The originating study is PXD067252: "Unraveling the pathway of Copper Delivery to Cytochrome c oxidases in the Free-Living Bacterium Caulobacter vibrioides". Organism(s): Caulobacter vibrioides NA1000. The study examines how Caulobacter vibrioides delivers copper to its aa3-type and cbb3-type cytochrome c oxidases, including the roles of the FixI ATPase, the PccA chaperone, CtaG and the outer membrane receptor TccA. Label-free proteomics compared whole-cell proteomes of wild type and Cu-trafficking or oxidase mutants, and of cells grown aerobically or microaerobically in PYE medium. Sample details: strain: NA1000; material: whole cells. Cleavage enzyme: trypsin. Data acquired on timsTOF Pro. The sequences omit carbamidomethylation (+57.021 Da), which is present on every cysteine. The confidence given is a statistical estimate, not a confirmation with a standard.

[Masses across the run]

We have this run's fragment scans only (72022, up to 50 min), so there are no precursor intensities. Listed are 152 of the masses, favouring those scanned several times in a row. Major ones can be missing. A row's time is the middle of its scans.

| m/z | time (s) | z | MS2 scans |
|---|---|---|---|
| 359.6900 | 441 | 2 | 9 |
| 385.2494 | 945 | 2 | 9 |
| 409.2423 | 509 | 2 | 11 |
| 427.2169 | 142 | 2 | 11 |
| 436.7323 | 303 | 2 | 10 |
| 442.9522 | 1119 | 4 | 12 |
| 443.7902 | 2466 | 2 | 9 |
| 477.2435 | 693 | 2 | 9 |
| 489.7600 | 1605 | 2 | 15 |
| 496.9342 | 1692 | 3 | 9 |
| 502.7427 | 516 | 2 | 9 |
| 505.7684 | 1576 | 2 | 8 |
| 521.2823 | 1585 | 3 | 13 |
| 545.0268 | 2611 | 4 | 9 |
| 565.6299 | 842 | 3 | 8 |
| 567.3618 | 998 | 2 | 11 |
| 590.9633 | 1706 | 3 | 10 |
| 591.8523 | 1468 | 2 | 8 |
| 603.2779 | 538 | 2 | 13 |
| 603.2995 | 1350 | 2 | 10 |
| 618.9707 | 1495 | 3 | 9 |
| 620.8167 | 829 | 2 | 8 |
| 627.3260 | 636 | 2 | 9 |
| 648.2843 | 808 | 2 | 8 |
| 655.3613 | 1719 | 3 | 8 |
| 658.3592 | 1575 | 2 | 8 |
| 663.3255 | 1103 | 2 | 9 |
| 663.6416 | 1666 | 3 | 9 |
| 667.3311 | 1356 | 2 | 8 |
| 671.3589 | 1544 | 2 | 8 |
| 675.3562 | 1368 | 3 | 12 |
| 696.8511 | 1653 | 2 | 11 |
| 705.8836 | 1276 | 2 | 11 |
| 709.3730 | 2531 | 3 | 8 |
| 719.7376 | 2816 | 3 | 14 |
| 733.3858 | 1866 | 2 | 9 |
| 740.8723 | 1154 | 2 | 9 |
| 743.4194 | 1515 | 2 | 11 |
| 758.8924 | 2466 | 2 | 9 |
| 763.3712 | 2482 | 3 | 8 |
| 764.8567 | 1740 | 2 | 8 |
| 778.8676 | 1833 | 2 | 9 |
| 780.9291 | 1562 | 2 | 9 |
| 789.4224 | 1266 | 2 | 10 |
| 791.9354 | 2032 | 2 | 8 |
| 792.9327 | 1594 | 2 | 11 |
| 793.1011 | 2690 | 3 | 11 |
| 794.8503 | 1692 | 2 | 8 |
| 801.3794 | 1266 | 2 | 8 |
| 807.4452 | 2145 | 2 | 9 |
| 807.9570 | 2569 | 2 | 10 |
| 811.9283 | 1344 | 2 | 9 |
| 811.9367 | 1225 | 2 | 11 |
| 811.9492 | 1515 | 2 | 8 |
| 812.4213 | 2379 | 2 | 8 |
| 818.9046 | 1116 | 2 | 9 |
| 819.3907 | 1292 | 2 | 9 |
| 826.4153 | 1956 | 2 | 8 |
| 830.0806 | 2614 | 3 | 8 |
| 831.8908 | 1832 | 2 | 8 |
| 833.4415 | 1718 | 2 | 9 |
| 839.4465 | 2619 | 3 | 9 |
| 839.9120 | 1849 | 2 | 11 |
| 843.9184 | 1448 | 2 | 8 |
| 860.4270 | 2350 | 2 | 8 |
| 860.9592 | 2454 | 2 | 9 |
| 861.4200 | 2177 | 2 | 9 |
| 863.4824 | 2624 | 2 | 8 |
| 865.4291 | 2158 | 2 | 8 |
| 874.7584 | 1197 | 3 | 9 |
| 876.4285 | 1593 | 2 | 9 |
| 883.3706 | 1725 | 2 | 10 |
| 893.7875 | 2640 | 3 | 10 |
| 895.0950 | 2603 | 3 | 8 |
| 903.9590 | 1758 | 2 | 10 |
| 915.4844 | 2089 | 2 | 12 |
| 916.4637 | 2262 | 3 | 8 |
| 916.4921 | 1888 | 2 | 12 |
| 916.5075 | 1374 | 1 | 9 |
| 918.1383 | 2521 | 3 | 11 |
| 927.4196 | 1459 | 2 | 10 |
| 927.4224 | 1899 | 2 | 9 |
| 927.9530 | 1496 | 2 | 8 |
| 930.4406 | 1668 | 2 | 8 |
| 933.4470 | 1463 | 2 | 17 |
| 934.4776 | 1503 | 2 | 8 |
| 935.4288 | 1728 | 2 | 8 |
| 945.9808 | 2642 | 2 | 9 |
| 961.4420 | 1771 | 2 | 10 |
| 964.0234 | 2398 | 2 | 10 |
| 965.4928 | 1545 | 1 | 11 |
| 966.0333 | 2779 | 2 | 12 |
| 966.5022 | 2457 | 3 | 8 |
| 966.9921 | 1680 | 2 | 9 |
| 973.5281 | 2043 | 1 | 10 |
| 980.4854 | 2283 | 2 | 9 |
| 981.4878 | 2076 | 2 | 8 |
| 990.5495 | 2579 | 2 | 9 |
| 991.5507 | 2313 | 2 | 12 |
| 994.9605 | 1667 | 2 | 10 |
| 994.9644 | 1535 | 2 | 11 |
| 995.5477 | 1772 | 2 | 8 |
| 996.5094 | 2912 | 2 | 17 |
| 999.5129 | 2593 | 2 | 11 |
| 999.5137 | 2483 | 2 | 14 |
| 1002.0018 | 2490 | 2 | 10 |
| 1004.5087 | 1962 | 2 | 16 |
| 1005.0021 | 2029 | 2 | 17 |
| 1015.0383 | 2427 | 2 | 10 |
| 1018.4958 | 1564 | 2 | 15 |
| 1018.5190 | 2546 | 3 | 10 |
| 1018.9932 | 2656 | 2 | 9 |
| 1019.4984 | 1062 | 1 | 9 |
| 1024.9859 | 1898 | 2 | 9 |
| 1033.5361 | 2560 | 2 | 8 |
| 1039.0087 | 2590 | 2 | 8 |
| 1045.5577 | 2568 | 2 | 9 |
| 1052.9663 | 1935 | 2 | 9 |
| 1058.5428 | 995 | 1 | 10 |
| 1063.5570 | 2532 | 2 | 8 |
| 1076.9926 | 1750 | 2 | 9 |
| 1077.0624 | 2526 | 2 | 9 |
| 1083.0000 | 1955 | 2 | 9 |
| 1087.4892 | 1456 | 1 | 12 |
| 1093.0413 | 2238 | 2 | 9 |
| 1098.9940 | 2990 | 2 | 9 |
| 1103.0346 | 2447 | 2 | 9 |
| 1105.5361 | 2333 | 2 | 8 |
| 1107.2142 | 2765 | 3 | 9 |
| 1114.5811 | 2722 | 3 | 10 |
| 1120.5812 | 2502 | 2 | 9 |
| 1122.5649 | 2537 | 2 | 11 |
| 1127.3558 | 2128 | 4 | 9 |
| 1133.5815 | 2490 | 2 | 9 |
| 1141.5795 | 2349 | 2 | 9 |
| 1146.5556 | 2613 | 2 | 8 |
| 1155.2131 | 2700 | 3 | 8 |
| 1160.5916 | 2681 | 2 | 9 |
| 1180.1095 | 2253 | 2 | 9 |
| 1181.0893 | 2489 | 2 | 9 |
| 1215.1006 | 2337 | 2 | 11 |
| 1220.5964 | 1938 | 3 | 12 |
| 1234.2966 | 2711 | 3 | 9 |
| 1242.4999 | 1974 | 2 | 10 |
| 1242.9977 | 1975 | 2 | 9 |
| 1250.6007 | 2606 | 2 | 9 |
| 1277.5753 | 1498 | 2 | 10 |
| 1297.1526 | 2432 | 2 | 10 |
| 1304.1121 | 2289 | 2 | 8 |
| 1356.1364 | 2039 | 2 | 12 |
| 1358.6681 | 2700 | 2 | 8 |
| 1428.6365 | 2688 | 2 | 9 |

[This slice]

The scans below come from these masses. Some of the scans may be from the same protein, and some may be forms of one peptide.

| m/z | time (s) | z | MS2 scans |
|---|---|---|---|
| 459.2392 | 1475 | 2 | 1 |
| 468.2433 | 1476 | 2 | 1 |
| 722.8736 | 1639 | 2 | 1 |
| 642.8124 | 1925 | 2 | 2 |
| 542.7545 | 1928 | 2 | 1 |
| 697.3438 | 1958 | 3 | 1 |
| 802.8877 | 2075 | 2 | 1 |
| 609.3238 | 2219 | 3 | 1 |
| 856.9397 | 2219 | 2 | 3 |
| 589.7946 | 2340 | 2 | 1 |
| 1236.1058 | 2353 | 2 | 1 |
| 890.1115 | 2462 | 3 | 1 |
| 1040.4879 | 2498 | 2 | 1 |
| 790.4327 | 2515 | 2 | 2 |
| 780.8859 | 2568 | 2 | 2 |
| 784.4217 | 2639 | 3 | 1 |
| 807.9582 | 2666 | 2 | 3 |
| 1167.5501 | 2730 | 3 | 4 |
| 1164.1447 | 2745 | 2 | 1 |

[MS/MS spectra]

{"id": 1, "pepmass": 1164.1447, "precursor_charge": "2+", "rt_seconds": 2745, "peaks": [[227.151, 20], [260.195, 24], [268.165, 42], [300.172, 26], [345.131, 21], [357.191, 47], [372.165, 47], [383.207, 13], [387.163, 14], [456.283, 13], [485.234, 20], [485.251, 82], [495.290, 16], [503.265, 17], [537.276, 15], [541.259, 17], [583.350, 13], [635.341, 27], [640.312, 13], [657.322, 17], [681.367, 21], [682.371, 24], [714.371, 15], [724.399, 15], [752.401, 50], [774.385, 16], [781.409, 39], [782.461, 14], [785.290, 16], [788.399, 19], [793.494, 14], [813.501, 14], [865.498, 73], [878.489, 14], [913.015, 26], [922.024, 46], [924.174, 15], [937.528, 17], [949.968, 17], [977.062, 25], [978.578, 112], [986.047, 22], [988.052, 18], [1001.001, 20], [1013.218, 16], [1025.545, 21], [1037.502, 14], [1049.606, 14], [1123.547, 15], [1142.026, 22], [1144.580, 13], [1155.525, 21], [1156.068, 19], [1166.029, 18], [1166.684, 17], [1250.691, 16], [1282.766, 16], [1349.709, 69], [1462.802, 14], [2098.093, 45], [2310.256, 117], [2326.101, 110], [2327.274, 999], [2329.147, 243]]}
Match: IWGQPVAILANNGVLFSESALK
Estimated confidence: 90%
Annotation: parent = 2327.27; b9 = 978.58; b4 = 485.25; b8 = 865.50; y13 = 1349.71; b7 = 752.40; b3 = 357.19; int(WGQ) = 372.17; y18²⁺ = 922.02; int(PVA) = 268.17; y7 = 781.41; b2 = 300.17; y18-H2O²⁺ = 913.02; y19-H2O²⁺ = 977.06; y2 = 260.20; y19²⁺ = 986.05; b6 = 681.37; b10 = 1049.61; y14 = 1462.80

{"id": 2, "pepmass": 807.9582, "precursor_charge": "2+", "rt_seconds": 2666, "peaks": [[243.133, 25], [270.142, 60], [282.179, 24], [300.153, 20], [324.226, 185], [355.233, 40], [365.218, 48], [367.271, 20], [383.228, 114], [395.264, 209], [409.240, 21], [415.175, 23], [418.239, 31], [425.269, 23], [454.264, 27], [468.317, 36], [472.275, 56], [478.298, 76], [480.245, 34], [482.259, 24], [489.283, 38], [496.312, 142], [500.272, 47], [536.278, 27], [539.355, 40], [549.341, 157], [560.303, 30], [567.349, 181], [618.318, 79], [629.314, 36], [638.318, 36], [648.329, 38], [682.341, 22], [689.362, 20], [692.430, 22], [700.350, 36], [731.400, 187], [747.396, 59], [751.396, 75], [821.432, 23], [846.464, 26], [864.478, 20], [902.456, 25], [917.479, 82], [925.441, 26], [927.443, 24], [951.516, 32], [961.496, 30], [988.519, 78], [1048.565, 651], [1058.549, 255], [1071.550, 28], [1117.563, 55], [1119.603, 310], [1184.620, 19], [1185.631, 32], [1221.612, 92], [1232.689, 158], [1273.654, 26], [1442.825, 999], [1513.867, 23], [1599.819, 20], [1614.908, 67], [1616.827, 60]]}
Match: TAPIIAPSILASDFAK
Estimated confidence: 99%
Annotation: y14 = 1442.83; y10 = 1048.57; y11 = 1119.60; int(APII) = 395.26; int(PII) = 324.23; b6 = 567.35; y12 = 1232.69; b6-H2O = 549.34; b5 = 496.31; b4 = 383.23; b5-H2O = 478.30; y7 = 751.40; parent = 1614.91; b3 = 270.14; y3 = 365.22; a4 = 355.23; a6 = 539.36; a5 = 468.32; y6 = 638.32; y4 = 480.25; y9 = 951.52; y11²⁺ = 560.30; y8-H2O = 846.46; int(API) = 282.18; y15 = 1513.87; y8 = 864.48
Probably co-isolated: TLEGVEAWIEAGVSR (2+, m/z 808.92): y4 = 418.24; b5 = 500.27; y6 = 618.32; b6 = 629.31; b7 = 700.35; y7 = 731.40; y8 = 917.48; y9 = 988.52; y10 = 1117.56; y12 = 1273.65

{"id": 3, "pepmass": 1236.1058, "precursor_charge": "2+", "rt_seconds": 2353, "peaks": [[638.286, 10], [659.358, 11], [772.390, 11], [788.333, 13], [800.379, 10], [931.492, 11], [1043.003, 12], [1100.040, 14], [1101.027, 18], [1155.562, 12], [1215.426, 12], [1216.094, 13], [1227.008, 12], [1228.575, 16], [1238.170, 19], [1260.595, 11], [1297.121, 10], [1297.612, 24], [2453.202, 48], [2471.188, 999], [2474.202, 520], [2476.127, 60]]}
Match: CLGGPSGSAPITISDQAAEHIFSR
Estimated confidence: 60%
Annotation: parent = 2471.19; y10-H2O = 1155.56; y5 = 659.36; y11 = 1260.60

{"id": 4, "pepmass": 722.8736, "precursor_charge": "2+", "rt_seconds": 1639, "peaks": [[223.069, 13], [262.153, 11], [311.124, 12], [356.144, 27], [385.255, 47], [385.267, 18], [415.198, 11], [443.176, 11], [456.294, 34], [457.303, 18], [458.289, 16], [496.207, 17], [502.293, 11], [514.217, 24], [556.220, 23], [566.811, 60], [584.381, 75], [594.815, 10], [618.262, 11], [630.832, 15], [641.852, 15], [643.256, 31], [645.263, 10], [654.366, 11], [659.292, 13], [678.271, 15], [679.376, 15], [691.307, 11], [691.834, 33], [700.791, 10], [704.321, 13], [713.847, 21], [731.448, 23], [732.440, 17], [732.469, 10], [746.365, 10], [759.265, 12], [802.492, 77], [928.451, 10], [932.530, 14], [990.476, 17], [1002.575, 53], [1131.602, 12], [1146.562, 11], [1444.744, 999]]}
Match: SPEEAEAFKAPIR
Estimated confidence: 99%
Annotation: parent = 1444.74; y7 = 802.49; y5 = 584.38; y9 = 1002.58; y3 = 385.26; y4 = 456.29; b6 = 643.26; int(PEE) = 356.14; b5 = 514.22; y6 = 731.45; b5-H2O = 496.21; y11²⁺ = 630.83; y10 = 1131.60; b4 = 443.18

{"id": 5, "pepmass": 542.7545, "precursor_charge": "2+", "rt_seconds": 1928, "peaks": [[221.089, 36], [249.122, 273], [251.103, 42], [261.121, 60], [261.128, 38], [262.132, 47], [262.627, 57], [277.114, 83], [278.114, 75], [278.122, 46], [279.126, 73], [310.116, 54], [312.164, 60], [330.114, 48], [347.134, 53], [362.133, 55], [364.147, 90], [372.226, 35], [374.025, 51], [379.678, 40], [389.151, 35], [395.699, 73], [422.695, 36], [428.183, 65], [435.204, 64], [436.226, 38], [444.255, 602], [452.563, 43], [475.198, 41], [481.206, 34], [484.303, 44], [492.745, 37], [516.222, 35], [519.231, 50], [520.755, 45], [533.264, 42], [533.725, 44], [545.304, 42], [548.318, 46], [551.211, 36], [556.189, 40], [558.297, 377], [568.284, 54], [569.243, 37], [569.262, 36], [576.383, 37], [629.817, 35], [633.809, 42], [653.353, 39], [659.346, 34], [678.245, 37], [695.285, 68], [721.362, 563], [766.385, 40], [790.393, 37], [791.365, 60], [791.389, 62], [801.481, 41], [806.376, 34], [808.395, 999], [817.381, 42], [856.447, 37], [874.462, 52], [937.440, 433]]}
Match: FESYNPATR
Estimated confidence: 99%
Annotation: y7 = 808.40; y4 = 444.26; y6 = 721.36; y8 = 937.44; y5 = 558.30; a2 = 249.12; b3 = 364.15; b2 = 277.11; int(YN) = 278.11; y7-H2O²⁺ = 395.70; y7-NH3 = 791.37; int(SY) = 251.10; y7-H2O = 790.39

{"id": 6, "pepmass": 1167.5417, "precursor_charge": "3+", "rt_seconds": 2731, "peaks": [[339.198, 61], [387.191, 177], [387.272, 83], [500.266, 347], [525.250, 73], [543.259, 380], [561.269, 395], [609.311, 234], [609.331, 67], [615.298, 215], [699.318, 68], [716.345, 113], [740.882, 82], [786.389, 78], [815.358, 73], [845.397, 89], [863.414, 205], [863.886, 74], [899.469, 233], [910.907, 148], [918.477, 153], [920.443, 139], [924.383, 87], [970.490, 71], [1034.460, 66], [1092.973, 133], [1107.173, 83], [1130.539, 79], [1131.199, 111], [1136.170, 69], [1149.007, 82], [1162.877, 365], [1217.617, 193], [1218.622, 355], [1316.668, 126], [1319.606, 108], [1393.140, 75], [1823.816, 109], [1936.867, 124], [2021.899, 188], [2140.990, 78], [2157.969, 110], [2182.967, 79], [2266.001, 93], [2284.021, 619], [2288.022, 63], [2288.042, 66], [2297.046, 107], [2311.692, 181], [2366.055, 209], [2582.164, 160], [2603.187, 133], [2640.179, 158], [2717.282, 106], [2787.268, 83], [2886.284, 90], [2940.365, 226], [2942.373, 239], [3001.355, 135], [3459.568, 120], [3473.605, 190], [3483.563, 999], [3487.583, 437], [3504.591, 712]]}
Match: MSAASIPQIACVMGSCTAGGAYVPAMSDETVIVR
Estimated confidence: 90%
Annotation: b23 = 2284.02; b6 = 561.27; b6-H2O = 543.26; y11²⁺ = 609.31; b9 = 899.47; y28 = 2940.37; y11 = 1217.62; b21 = 2021.90; y8 = 918.48; y12 = 1316.67; b23-H2O = 2266.00; y3 = 387.27; b11 = 1130.54; y21 = 2140.99; b8 = 786.39; b10 = 970.49

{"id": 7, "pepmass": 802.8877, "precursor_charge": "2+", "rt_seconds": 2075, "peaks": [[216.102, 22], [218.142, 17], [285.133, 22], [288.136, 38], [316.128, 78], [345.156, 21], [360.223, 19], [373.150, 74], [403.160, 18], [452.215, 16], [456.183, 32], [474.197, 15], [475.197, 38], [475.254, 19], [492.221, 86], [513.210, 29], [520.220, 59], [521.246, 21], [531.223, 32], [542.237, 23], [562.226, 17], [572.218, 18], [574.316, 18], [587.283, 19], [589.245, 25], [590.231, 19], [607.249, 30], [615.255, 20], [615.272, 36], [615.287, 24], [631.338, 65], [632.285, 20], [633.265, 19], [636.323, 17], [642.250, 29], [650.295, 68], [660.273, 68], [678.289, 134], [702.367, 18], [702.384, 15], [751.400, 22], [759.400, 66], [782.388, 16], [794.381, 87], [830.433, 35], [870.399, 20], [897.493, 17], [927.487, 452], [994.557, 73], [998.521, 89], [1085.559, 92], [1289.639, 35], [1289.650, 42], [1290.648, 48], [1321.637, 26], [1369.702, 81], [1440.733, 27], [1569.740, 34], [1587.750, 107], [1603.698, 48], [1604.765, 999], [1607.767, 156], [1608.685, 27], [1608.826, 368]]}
Match: WEGFSAPAGAGVDAAAK
Estimated confidence: 99%
Annotation: parent = 1604.77; y11 = 927.49; b6 = 678.29; y13 = 1085.56; y12 = 998.52; parent-NH3²⁺ = 794.38; a4 = 492.22; b2 = 316.13; b3 = 373.15; b6-H2O = 660.27; a6 = 650.30; y9 = 759.40; y7 = 631.34; b4 = 520.22; y15 iso1 = 1290.65; y15 = 1289.65; a2 = 288.14; y10 = 830.43; b5 = 607.25; b5-H2O = 589.25; a3 = 345.16; y4 = 360.22; y5 = 475.25; y6 = 574.32; y15-H2O²⁺ = 636.32; y8 = 702.38

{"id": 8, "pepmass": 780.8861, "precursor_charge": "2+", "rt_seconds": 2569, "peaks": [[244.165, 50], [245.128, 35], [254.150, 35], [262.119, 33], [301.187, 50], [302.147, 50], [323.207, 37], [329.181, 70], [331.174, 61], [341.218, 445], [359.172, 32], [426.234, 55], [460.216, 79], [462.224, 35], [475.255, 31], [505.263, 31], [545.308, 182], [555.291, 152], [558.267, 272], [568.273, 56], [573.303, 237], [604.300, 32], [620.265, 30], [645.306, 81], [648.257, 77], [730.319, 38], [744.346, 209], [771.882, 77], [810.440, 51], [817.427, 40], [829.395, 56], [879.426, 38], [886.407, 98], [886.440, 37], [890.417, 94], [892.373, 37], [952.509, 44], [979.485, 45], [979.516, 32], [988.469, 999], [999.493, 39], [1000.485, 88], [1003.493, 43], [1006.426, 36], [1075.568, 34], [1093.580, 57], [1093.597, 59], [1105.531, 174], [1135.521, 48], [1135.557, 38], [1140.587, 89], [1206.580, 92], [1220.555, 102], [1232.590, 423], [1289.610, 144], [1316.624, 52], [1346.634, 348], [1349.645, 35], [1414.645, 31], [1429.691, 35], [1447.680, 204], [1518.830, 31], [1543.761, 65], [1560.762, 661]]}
Match: LTGGPFPFWGCPPK
Estimated confidence: 99%
Annotation: y8 = 988.47; parent = 1560.76; y3 = 341.22; y10 = 1232.59; y12 = 1346.63; y5 = 558.27; b6 = 573.30; y6 = 744.35; y13 = 1447.68; a6 = 545.31; b6-H2O = 555.29; y11 = 1289.61; b11 = 1220.56; y11²⁺ = 645.31; parent-H2O²⁺ = 771.88; int(PFWGC) = 648.26; b4 = 329.18; y9²⁺ = 568.27; b5 = 426.23; a4 = 301.19; int(GPF) = 302.15; y2 = 244.17; b9 = 1003.49; b8 = 817.43; y3-H2O = 323.21; b3-H2O = 254.15; int(PF) = 245.13; int(GGPF) = 359.17; b13 = 1414.65

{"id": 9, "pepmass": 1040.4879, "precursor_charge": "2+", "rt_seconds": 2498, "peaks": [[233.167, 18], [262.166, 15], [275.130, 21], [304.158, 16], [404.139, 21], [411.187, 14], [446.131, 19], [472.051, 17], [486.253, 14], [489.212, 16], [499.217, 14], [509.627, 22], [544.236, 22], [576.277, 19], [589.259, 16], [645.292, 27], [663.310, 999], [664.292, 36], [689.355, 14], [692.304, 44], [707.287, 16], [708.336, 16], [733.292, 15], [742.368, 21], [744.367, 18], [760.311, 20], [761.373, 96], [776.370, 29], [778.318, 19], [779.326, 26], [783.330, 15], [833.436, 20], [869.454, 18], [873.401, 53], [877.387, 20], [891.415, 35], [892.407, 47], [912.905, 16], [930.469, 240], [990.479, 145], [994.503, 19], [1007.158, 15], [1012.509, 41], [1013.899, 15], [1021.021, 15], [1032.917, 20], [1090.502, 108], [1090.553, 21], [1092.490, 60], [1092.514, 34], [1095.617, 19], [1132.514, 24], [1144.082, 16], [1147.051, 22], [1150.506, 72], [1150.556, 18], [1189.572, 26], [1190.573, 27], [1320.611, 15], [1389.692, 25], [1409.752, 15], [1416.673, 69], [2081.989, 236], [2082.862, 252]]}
Match: LFEDGESLVCPAVPFDER
Estimated confidence: 90%
Annotation: y5 = 663.31; y8 = 930.47; b9 = 990.48; y9 = 1090.50; b10 = 1150.51; b8-H2O = 873.40; b8 = 891.42; y5-H2O = 645.29; y10 iso1 = 1190.57; y10 = 1189.57; y12 = 1389.69; b10-H2O = 1132.51; b5-H2O = 544.24; b7-H2O = 760.31; b7 = 778.32; y6-H2O = 744.37; a2 = 233.17; y2 = 304.16

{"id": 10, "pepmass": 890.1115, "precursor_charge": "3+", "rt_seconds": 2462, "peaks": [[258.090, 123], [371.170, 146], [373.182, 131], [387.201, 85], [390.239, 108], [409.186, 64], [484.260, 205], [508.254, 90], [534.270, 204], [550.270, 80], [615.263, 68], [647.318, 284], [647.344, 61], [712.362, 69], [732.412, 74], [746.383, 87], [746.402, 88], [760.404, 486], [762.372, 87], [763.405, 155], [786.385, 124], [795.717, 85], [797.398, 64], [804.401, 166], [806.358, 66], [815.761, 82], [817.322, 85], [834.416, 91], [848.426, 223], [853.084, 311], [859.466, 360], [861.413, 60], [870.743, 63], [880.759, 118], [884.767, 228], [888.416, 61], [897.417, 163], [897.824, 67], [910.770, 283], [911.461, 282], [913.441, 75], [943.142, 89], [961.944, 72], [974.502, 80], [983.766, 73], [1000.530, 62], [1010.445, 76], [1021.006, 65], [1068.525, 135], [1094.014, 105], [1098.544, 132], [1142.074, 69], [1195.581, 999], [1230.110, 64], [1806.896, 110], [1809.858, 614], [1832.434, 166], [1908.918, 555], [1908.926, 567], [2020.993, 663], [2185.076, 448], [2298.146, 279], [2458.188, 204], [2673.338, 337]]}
Match: LPCLYLVDSGGANLPHQAEVFPDR
Estimated confidence: 99%
Annotation: y10 = 1195.58; y17 = 1809.86; y18 = 1908.92; b6 = 760.40; y20 = 2185.08; b7 = 859.47; b5 = 647.32; y21 = 2298.15; b4 = 484.26; y4 = 534.27; y22 = 2458.19; y15²⁺ = 804.40; b3 = 371.17; y9 = 1098.54; y6-NH3²⁺ = 373.18; int(PC) = 258.09; int(LYL) = 390.24; y6 = 762.37; y3 = 387.20; b8 = 974.50; int(CLYL) = 550.27; a6 = 732.41

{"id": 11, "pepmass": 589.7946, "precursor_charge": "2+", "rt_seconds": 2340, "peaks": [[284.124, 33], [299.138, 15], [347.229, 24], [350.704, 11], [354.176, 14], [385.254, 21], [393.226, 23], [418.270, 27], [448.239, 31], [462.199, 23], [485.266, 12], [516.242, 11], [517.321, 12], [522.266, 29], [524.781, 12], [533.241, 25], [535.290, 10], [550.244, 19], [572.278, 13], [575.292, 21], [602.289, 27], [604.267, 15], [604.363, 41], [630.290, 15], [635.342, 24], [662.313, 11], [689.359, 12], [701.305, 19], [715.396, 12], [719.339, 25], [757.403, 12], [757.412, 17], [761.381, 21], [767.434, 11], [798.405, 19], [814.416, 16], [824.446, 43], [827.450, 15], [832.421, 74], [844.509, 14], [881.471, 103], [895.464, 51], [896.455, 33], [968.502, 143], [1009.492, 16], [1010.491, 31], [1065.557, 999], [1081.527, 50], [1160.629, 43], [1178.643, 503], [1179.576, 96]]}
Match: PADPYLEAFR
Estimated confidence: 90%
Annotation: y7 = 895.46; y9 = 1081.53; b3 = 284.12; y7²⁺ = 448.24; y8 = 1010.49; y4 = 522.27; y5 = 635.34; y3 = 393.23; y6 = 798.41

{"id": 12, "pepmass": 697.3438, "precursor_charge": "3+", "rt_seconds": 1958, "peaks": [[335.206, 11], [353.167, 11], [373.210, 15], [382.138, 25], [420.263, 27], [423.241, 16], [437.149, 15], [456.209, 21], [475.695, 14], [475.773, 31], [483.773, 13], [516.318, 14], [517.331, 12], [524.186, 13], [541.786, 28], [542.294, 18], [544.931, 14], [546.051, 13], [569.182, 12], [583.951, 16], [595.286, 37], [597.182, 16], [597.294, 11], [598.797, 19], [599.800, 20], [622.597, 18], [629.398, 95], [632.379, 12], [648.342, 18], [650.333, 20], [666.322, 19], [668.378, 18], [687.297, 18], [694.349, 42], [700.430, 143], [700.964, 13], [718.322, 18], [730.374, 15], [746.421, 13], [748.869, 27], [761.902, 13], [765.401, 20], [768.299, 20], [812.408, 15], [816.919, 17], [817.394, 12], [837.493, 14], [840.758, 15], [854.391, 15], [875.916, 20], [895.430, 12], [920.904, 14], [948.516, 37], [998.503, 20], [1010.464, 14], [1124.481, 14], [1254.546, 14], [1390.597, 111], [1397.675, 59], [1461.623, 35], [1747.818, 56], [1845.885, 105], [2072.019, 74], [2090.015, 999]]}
Match: SGVVDHVAEN[Deamidated]DEHALEIVR
Estimated confidence: 90%
Annotation: parent = 2090.02; y6 = 700.43; b13 = 1390.60; y5 = 629.40; y15 = 1747.82; b7 = 694.35; b6 = 595.29; y8-H2O = 948.52; b14 = 1461.62; int(DEH) = 382.14; b8 = 765.40; y10²⁺ = 598.80; b13-NH3²⁺ = 687.30; y4 = 516.32; y7 = 837.49; b11 = 1124.48; y8²⁺ = 483.77

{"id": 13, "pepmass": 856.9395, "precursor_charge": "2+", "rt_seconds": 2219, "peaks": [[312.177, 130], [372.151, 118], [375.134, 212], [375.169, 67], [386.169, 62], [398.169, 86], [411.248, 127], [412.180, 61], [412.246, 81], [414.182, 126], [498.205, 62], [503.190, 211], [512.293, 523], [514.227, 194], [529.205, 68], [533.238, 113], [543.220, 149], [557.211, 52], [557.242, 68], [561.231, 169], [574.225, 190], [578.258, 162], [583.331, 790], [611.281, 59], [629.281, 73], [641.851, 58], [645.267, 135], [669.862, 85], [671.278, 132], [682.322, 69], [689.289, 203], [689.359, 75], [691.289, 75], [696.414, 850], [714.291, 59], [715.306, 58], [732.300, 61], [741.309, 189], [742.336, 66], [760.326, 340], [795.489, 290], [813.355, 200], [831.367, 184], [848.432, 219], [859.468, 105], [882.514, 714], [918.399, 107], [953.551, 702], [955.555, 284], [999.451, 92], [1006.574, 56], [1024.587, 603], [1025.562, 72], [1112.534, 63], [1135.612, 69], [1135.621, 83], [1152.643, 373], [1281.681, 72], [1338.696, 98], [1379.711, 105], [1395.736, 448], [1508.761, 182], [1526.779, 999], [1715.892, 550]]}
Match: SVMGGEQAASVLATVHR
Estimated confidence: 99%
Annotation: y15 = 1526.78; y6 = 696.41; y5 = 583.33; y8 = 882.51; y9 = 953.55; y10 = 1024.59; y4 = 512.29; y14 = 1395.74; y11 = 1152.64; b8 = 760.33; y7 = 795.49; parent-NH3²⁺ = 848.43; int(MGGE) = 375.13; b7 = 689.29; b9-H2O = 813.36; b9 = 831.37; y15-H2O = 1508.76; b6 = 561.23; b6-H2O = 543.22; b7-H2O = 671.28; y2 = 312.18; y3 = 411.25; b5-H2O = 414.18; int(GGEQ) = 372.15; a6 = 533.24; b10 = 918.40; y13 = 1338.70; b11-H2O = 999.45; y13²⁺ = 669.86; y11-NH3 = 1135.62; y14-H2O²⁺ = 689.36; y12 = 1281.68; b4 = 375.17; b12-H2O = 1112.53; int(GEQA) = 386.17; y10-H2O = 1006.57

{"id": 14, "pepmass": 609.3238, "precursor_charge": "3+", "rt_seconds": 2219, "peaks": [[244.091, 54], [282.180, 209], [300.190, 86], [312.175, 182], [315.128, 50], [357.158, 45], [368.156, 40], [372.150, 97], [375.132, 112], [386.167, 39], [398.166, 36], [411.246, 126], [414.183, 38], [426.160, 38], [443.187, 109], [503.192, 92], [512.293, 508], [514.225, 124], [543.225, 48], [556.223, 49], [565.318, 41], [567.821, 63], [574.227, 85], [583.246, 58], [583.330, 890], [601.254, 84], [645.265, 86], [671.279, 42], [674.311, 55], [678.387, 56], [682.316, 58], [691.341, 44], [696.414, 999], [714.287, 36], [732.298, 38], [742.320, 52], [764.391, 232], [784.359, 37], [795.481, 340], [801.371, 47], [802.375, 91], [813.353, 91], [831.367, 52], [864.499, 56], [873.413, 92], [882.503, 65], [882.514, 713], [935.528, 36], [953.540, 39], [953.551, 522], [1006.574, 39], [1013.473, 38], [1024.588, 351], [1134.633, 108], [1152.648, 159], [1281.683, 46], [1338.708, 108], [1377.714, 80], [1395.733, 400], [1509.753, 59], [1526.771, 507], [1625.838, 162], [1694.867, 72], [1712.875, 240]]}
Compared with scan 13, this peptide measures about 113.09 Da heavier. The peaks in common include that scan's y8, y9, y10, y11, y12, y13, y14 and y15. Shifted by that mass: scan 13's b6 to 674.31 (b7 here), b7 to 802.38 (b8 here), b8 to 873.41 (b9 here).
Match: ISVMGGEQAASVLATVHR
Estimated confidence: 99%
Annotation: y6 = 696.41; y5 = 583.33; y8 = 882.51; y9 = 953.55; y4 = 512.29; y15 = 1526.77; y14 = 1395.73; y10 = 1024.59; y7 = 795.48; y17 = 1712.88; b3-H2O = 282.18; y2 = 312.18; y16 = 1625.84; y11 = 1152.65; y3 = 411.25; int(MGGE) = 375.13; y11-H2O = 1134.63; y13 = 1338.71; int(GGEQ) = 372.15; b9 = 873.41; b8 = 802.38; b3 = 300.19; y14-H2O = 1377.71; y17-H2O = 1694.87; y11-H2O²⁺ = 567.82; y15-NH3 = 1509.75; y8-H2O = 864.50; b7 = 674.31; int(GGE) = 244.09; int(GEQ) = 315.13; y12 = 1281.68; y5-H2O = 565.32; y10-H2O = 1006.57; int(GEQA) = 386.17; b11-H2O = 1013.47; b8-H2O = 784.36

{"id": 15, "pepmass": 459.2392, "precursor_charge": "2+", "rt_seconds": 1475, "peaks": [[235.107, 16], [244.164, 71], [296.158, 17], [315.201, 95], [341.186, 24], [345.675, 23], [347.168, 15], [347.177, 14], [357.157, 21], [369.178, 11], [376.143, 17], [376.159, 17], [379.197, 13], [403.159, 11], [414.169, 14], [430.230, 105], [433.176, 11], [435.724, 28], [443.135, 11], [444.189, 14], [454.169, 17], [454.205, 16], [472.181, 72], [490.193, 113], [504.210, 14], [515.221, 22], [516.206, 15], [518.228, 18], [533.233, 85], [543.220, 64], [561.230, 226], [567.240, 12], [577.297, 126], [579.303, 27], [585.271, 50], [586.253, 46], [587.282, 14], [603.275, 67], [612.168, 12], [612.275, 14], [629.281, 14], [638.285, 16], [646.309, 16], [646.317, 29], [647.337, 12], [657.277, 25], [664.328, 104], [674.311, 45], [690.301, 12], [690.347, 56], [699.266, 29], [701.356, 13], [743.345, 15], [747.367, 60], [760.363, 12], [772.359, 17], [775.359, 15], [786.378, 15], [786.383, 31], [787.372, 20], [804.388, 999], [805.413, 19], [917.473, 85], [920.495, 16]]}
Match: LGT[Dehydrated]SFDAPK
Estimated confidence: 85%
Annotation: y8 = 804.39; y5 = 577.30; y4 = 430.23; y6 = 664.33; y3 = 315.20; parent = 917.47; y2 = 244.16; b6 = 603.28; y7 = 747.37; b6-H2O = 585.27; b7 = 674.31; y6-H2O = 646.32; b4 = 341.19; int(SF) = 235.11; y8-H2O = 786.38

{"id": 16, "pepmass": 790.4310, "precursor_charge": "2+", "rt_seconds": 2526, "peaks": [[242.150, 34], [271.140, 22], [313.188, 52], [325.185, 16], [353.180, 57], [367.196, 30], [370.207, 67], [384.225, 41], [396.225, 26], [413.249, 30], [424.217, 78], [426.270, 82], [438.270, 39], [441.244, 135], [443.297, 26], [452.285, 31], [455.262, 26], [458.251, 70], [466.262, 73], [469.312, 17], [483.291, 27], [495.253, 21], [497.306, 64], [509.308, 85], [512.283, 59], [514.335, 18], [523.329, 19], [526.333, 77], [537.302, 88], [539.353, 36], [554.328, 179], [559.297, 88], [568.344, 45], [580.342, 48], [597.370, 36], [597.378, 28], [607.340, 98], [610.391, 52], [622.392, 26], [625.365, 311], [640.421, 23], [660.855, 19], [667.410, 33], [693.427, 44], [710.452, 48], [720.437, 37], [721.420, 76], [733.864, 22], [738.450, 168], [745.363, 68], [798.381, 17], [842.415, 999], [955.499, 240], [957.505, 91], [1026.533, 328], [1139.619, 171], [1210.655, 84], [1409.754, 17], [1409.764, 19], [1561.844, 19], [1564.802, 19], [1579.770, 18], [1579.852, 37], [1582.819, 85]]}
Match: GLAQALALPGETPWR
Estimated confidence: 99%
Annotation: y7 = 842.42; y9 = 1026.53; b7 = 625.37; y8 = 955.50; b6 = 554.33; y10 = 1139.62; b8 = 738.45; b5 = 441.24; y4 = 559.30; b6-NH3 = 537.30; y11 = 1210.66; b5-NH3 = 424.22; a6 = 526.33; b8-NH3 = 721.42; y3 = 458.25; y6 = 745.36; b4 = 370.21; b4-NH3 = 353.18; int(LAQ) = 313.19; a8 = 710.45; int(LAQA) = 384.23; parent = 1579.85; b8-H2O = 720.44; a7 = 597.37; b3 = 242.15; a5 = 413.25; int(AQA) = 271.14; y12-H2O²⁺ = 660.86; y13 = 1409.75

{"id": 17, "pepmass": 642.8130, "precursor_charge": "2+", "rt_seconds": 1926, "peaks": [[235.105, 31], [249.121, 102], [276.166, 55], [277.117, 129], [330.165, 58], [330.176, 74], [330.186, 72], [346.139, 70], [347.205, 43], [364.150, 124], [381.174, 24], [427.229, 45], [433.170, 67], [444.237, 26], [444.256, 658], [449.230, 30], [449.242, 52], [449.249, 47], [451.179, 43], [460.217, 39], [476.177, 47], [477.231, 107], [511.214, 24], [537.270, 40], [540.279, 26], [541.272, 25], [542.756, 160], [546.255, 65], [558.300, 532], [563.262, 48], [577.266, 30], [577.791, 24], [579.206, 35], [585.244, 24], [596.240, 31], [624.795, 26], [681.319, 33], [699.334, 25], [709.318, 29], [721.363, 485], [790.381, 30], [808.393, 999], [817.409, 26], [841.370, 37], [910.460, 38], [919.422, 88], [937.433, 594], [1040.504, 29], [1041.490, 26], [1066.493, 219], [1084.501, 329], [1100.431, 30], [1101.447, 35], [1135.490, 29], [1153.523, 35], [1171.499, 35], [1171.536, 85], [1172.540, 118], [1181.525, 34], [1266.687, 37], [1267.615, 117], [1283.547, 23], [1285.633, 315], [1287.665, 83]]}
Against scan 5, this peptide measures about 200.12 Da heavier. The peaks in common include scan 5's y4, y5, y6, y7 and y8. Shifted by that mass: that scan's b2 to 477.23 (b4 here).
Match: LSFESYNPATR
Estimated confidence: 99%
Annotation: y7 = 808.39; y4 = 444.26; y8 = 937.43; y5 = 558.30; y6 = 721.36; y9 = 1084.50; y9-H2O = 1066.49; y9²⁺ = 542.76; int(FE) = 277.12; int(SFE) = 364.15; y10 iso1 = 1172.54; b4 = 477.23; int(FE-CO) = 249.12; y8-H2O = 919.42; y10 = 1171.54; y3-NH3 = 330.18; b3-H2O = 330.19; int(SFE-H2O) = 346.14; b5-H2O = 546.26; y2 = 276.17; a4 = 449.24; y4-NH3 = 427.23; int(SFES) = 451.18; y3 = 347.21; y8-H2O²⁺ = 460.22; b7 = 841.37; y10-H2O = 1153.52; int(SF) = 235.11; y7-H2O = 790.38; y10-H2O²⁺ = 577.27; b6-H2O = 709.32; y5-H2O = 540.28; y5-NH3 = 541.27

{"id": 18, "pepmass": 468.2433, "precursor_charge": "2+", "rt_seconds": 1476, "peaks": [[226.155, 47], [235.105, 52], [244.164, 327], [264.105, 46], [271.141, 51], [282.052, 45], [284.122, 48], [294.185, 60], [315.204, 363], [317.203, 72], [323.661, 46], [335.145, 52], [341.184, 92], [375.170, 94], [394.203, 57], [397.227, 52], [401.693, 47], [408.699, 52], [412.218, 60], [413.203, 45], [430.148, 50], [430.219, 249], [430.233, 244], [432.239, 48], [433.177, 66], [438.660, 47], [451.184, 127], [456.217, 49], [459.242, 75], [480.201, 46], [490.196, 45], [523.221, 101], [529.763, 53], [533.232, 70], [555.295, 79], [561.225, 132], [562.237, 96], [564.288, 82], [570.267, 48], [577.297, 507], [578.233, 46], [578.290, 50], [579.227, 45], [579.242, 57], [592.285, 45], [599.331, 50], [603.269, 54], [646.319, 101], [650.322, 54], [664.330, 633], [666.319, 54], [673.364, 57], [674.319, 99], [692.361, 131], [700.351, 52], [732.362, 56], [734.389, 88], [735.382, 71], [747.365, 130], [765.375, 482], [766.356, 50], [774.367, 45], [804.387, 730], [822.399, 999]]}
Compared with scan 15, this peptide measures about 18.01 Da heavier. The peaks in common include scan 15's y2, y3, y4, y5 and y6. Moved by the same mass: scan 15's y7 to 765.38, y8 to 822.40.
Match: LGTSFDAPK
Estimated confidence: 99%
Annotation: y8 = 822.40; y8-H2O = 804.39; y6 = 664.33; y5 = 577.30; y7 = 765.38; y3 = 315.20; y2 = 244.16; y4 = 430.23; y7-H2O = 747.37; int(TSFD) = 451.18; y6-H2O = 646.32; b7-H2O = 674.32; b4-H2O = 341.18; parent-H2O²⁺ = 459.24; y4-H2O = 412.22; b6-H2O = 603.27; int(SF) = 235.11; int(DAP) = 284.12; y2-H2O = 226.16; y6-H2O²⁺ = 323.66; y4-NH3 = 413.20

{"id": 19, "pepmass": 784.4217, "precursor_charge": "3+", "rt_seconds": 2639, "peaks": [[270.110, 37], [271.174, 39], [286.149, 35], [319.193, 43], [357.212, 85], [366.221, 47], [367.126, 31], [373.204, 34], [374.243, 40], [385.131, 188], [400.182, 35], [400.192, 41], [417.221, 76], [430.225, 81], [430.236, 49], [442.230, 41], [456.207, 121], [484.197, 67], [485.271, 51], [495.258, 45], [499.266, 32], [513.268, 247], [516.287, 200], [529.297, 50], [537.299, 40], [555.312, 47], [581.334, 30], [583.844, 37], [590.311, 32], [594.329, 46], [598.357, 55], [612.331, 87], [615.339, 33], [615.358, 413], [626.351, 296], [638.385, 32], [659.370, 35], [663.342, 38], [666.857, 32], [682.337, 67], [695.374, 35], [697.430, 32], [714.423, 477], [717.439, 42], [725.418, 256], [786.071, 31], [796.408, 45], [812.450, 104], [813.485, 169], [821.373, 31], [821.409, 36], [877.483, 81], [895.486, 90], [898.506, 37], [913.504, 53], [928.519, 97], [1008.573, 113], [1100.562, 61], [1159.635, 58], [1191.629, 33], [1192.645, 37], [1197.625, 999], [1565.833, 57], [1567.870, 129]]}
Match: AGIEAALVSTLQPGDDVVVVNAGR
Estimated confidence: 99%
Annotation: y12 = 1197.63; y7 = 714.42; y6 = 615.36; b7 = 626.35; b8 = 725.42; b6 = 513.27; y5 = 516.29; y8 = 813.49; b11-H2O = 1008.57; b9 = 812.45; y9 = 928.52; b10-H2O = 895.49; int(STLQ) = 430.23; y4 = 417.22; y11 = 1100.56; a7 = 598.36; b10 = 913.50; a6 = 485.27; b6-H2O = 495.26; b5 = 442.23; y4-NH3 = 400.19; y13²⁺ = 663.34; int(PGD) = 270.11; y3-NH3 = 286.15; y12-H2O²⁺ = 590.31; y5-NH3 = 499.27

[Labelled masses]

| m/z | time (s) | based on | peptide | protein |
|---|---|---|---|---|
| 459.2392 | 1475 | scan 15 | LGT[Dehydrated]SFDAPK | Molybdopterin-guanine dinucleotide biosynthesis protein A (A0A0H3C9I1) |
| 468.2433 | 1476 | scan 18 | LGTSFDAPK | Molybdopterin-guanine dinucleotide biosynthesis protein A (A0A0H3C9I1) |
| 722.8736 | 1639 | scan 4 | SPEEAEAFKAPIR | Methylcrotonyl-CoA carboxylase carboxyl transferase subunit (A0A0H3CBL1) |
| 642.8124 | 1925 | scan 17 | LSFESYNPATR | Molybdopterin-guanine dinucleotide biosynthesis protein A (A0A0H3C9I1) |
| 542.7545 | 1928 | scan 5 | FESYNPATR | Molybdopterin-guanine dinucleotide biosynthesis protein A (A0A0H3C9I1) |
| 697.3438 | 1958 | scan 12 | SGVVDHVAEN[Deamidated]DEHALEIVR | Methylcrotonyl-CoA carboxylase carboxyl transferase subunit (A0A0H3CBL1) |
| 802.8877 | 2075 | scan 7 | WEGFSAPAGAGVDAAAK | Serine-pyruvate aminotransferase (A0A0H3CB84) |
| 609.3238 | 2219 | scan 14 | ISVMGGEQAASVLATVHR | Methylcrotonyl-CoA carboxylase carboxyl transferase subunit (A0A0H3CBL1) |
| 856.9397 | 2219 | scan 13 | SVMGGEQAASVLATVHR | Methylcrotonyl-CoA carboxylase carboxyl transferase subunit (A0A0H3CBL1) |
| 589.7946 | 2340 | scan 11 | PADPYLEAFR | rpe |
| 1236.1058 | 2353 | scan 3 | CLGGPSGSAPITISDQAAEHIFSR (uncertain) | Serine-pyruvate aminotransferase (A0A0H3CB84), if the peptide is right |
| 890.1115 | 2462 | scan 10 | LPCLYLVDSGGANLPHQAEVFPDR | Methylcrotonyl-CoA carboxylase carboxyl transferase subunit (A0A0H3CBL1) |
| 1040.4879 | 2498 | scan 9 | LFEDGESLVCPAVPFDER | MmcQ/YjbR family DNA-binding protein (A0A0H3CBU8) |
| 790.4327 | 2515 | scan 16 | GLAQALALPGETPWR | Molybdopterin-guanine dinucleotide biosynthesis protein A (A0A0H3C9I1) |
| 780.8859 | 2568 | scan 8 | LTGGPFPFWGCPPK | Molybdopterin-guanine dinucleotide biosynthesis protein A (A0A0H3C9I1) |
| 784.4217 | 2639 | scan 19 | AGIEAALVSTLQPGDDVVVVNAGR | Serine-pyruvate aminotransferase (A0A0H3CB84) |
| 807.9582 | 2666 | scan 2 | TAPIIAPSILASDFAK | rpe |
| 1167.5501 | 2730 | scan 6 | MSAASIPQIACVMGSCTAGGAYVPAMSDETVIVR | Methylcrotonyl-CoA carboxylase carboxyl transferase subunit (A0A0H3CBL1) |
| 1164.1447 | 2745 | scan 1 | IWGQPVAILANNGVLFSESALK | Methylcrotonyl-CoA carboxylase carboxyl transferase subunit (A0A0H3CBL1) |

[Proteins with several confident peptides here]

- Scans 1, 4, 6, 10, 12, 13 and 14: 7 peptides of Methylcrotonyl-CoA carboxylase carboxyl transferase subunit (CCNA_02252, A0A0H3CBL1). These scans cover residues 137-160, 173-206, 242-260, 334-355, 442-459 and 465-477 of its 530 residues.
- Scans 2 and 11: 2 peptides of Ribulose-phosphate 3-epimerase (rpe, A0A0H3C4H5). These scans cover residues 2-17 and 72-81 of its 219 residues.
- Scans 5, 8, 15, 16, 17 and 18: 5 peptides of Molybdopterin-guanine dinucleotide biosynthesis protein A (CCNA_02098, A0A0H3C9I1). These scans cover residues 39-49, 83-97, 128-141 and 270-278 of its 298 residues.
- Scans 7 and 19: 2 peptides of Serine-pyruvate aminotransferase (CCNA_02687, A0A0H3CB84). These scans cover residues 93-116 and 407-423 of its 426 residues. Scan 3 may belong here too.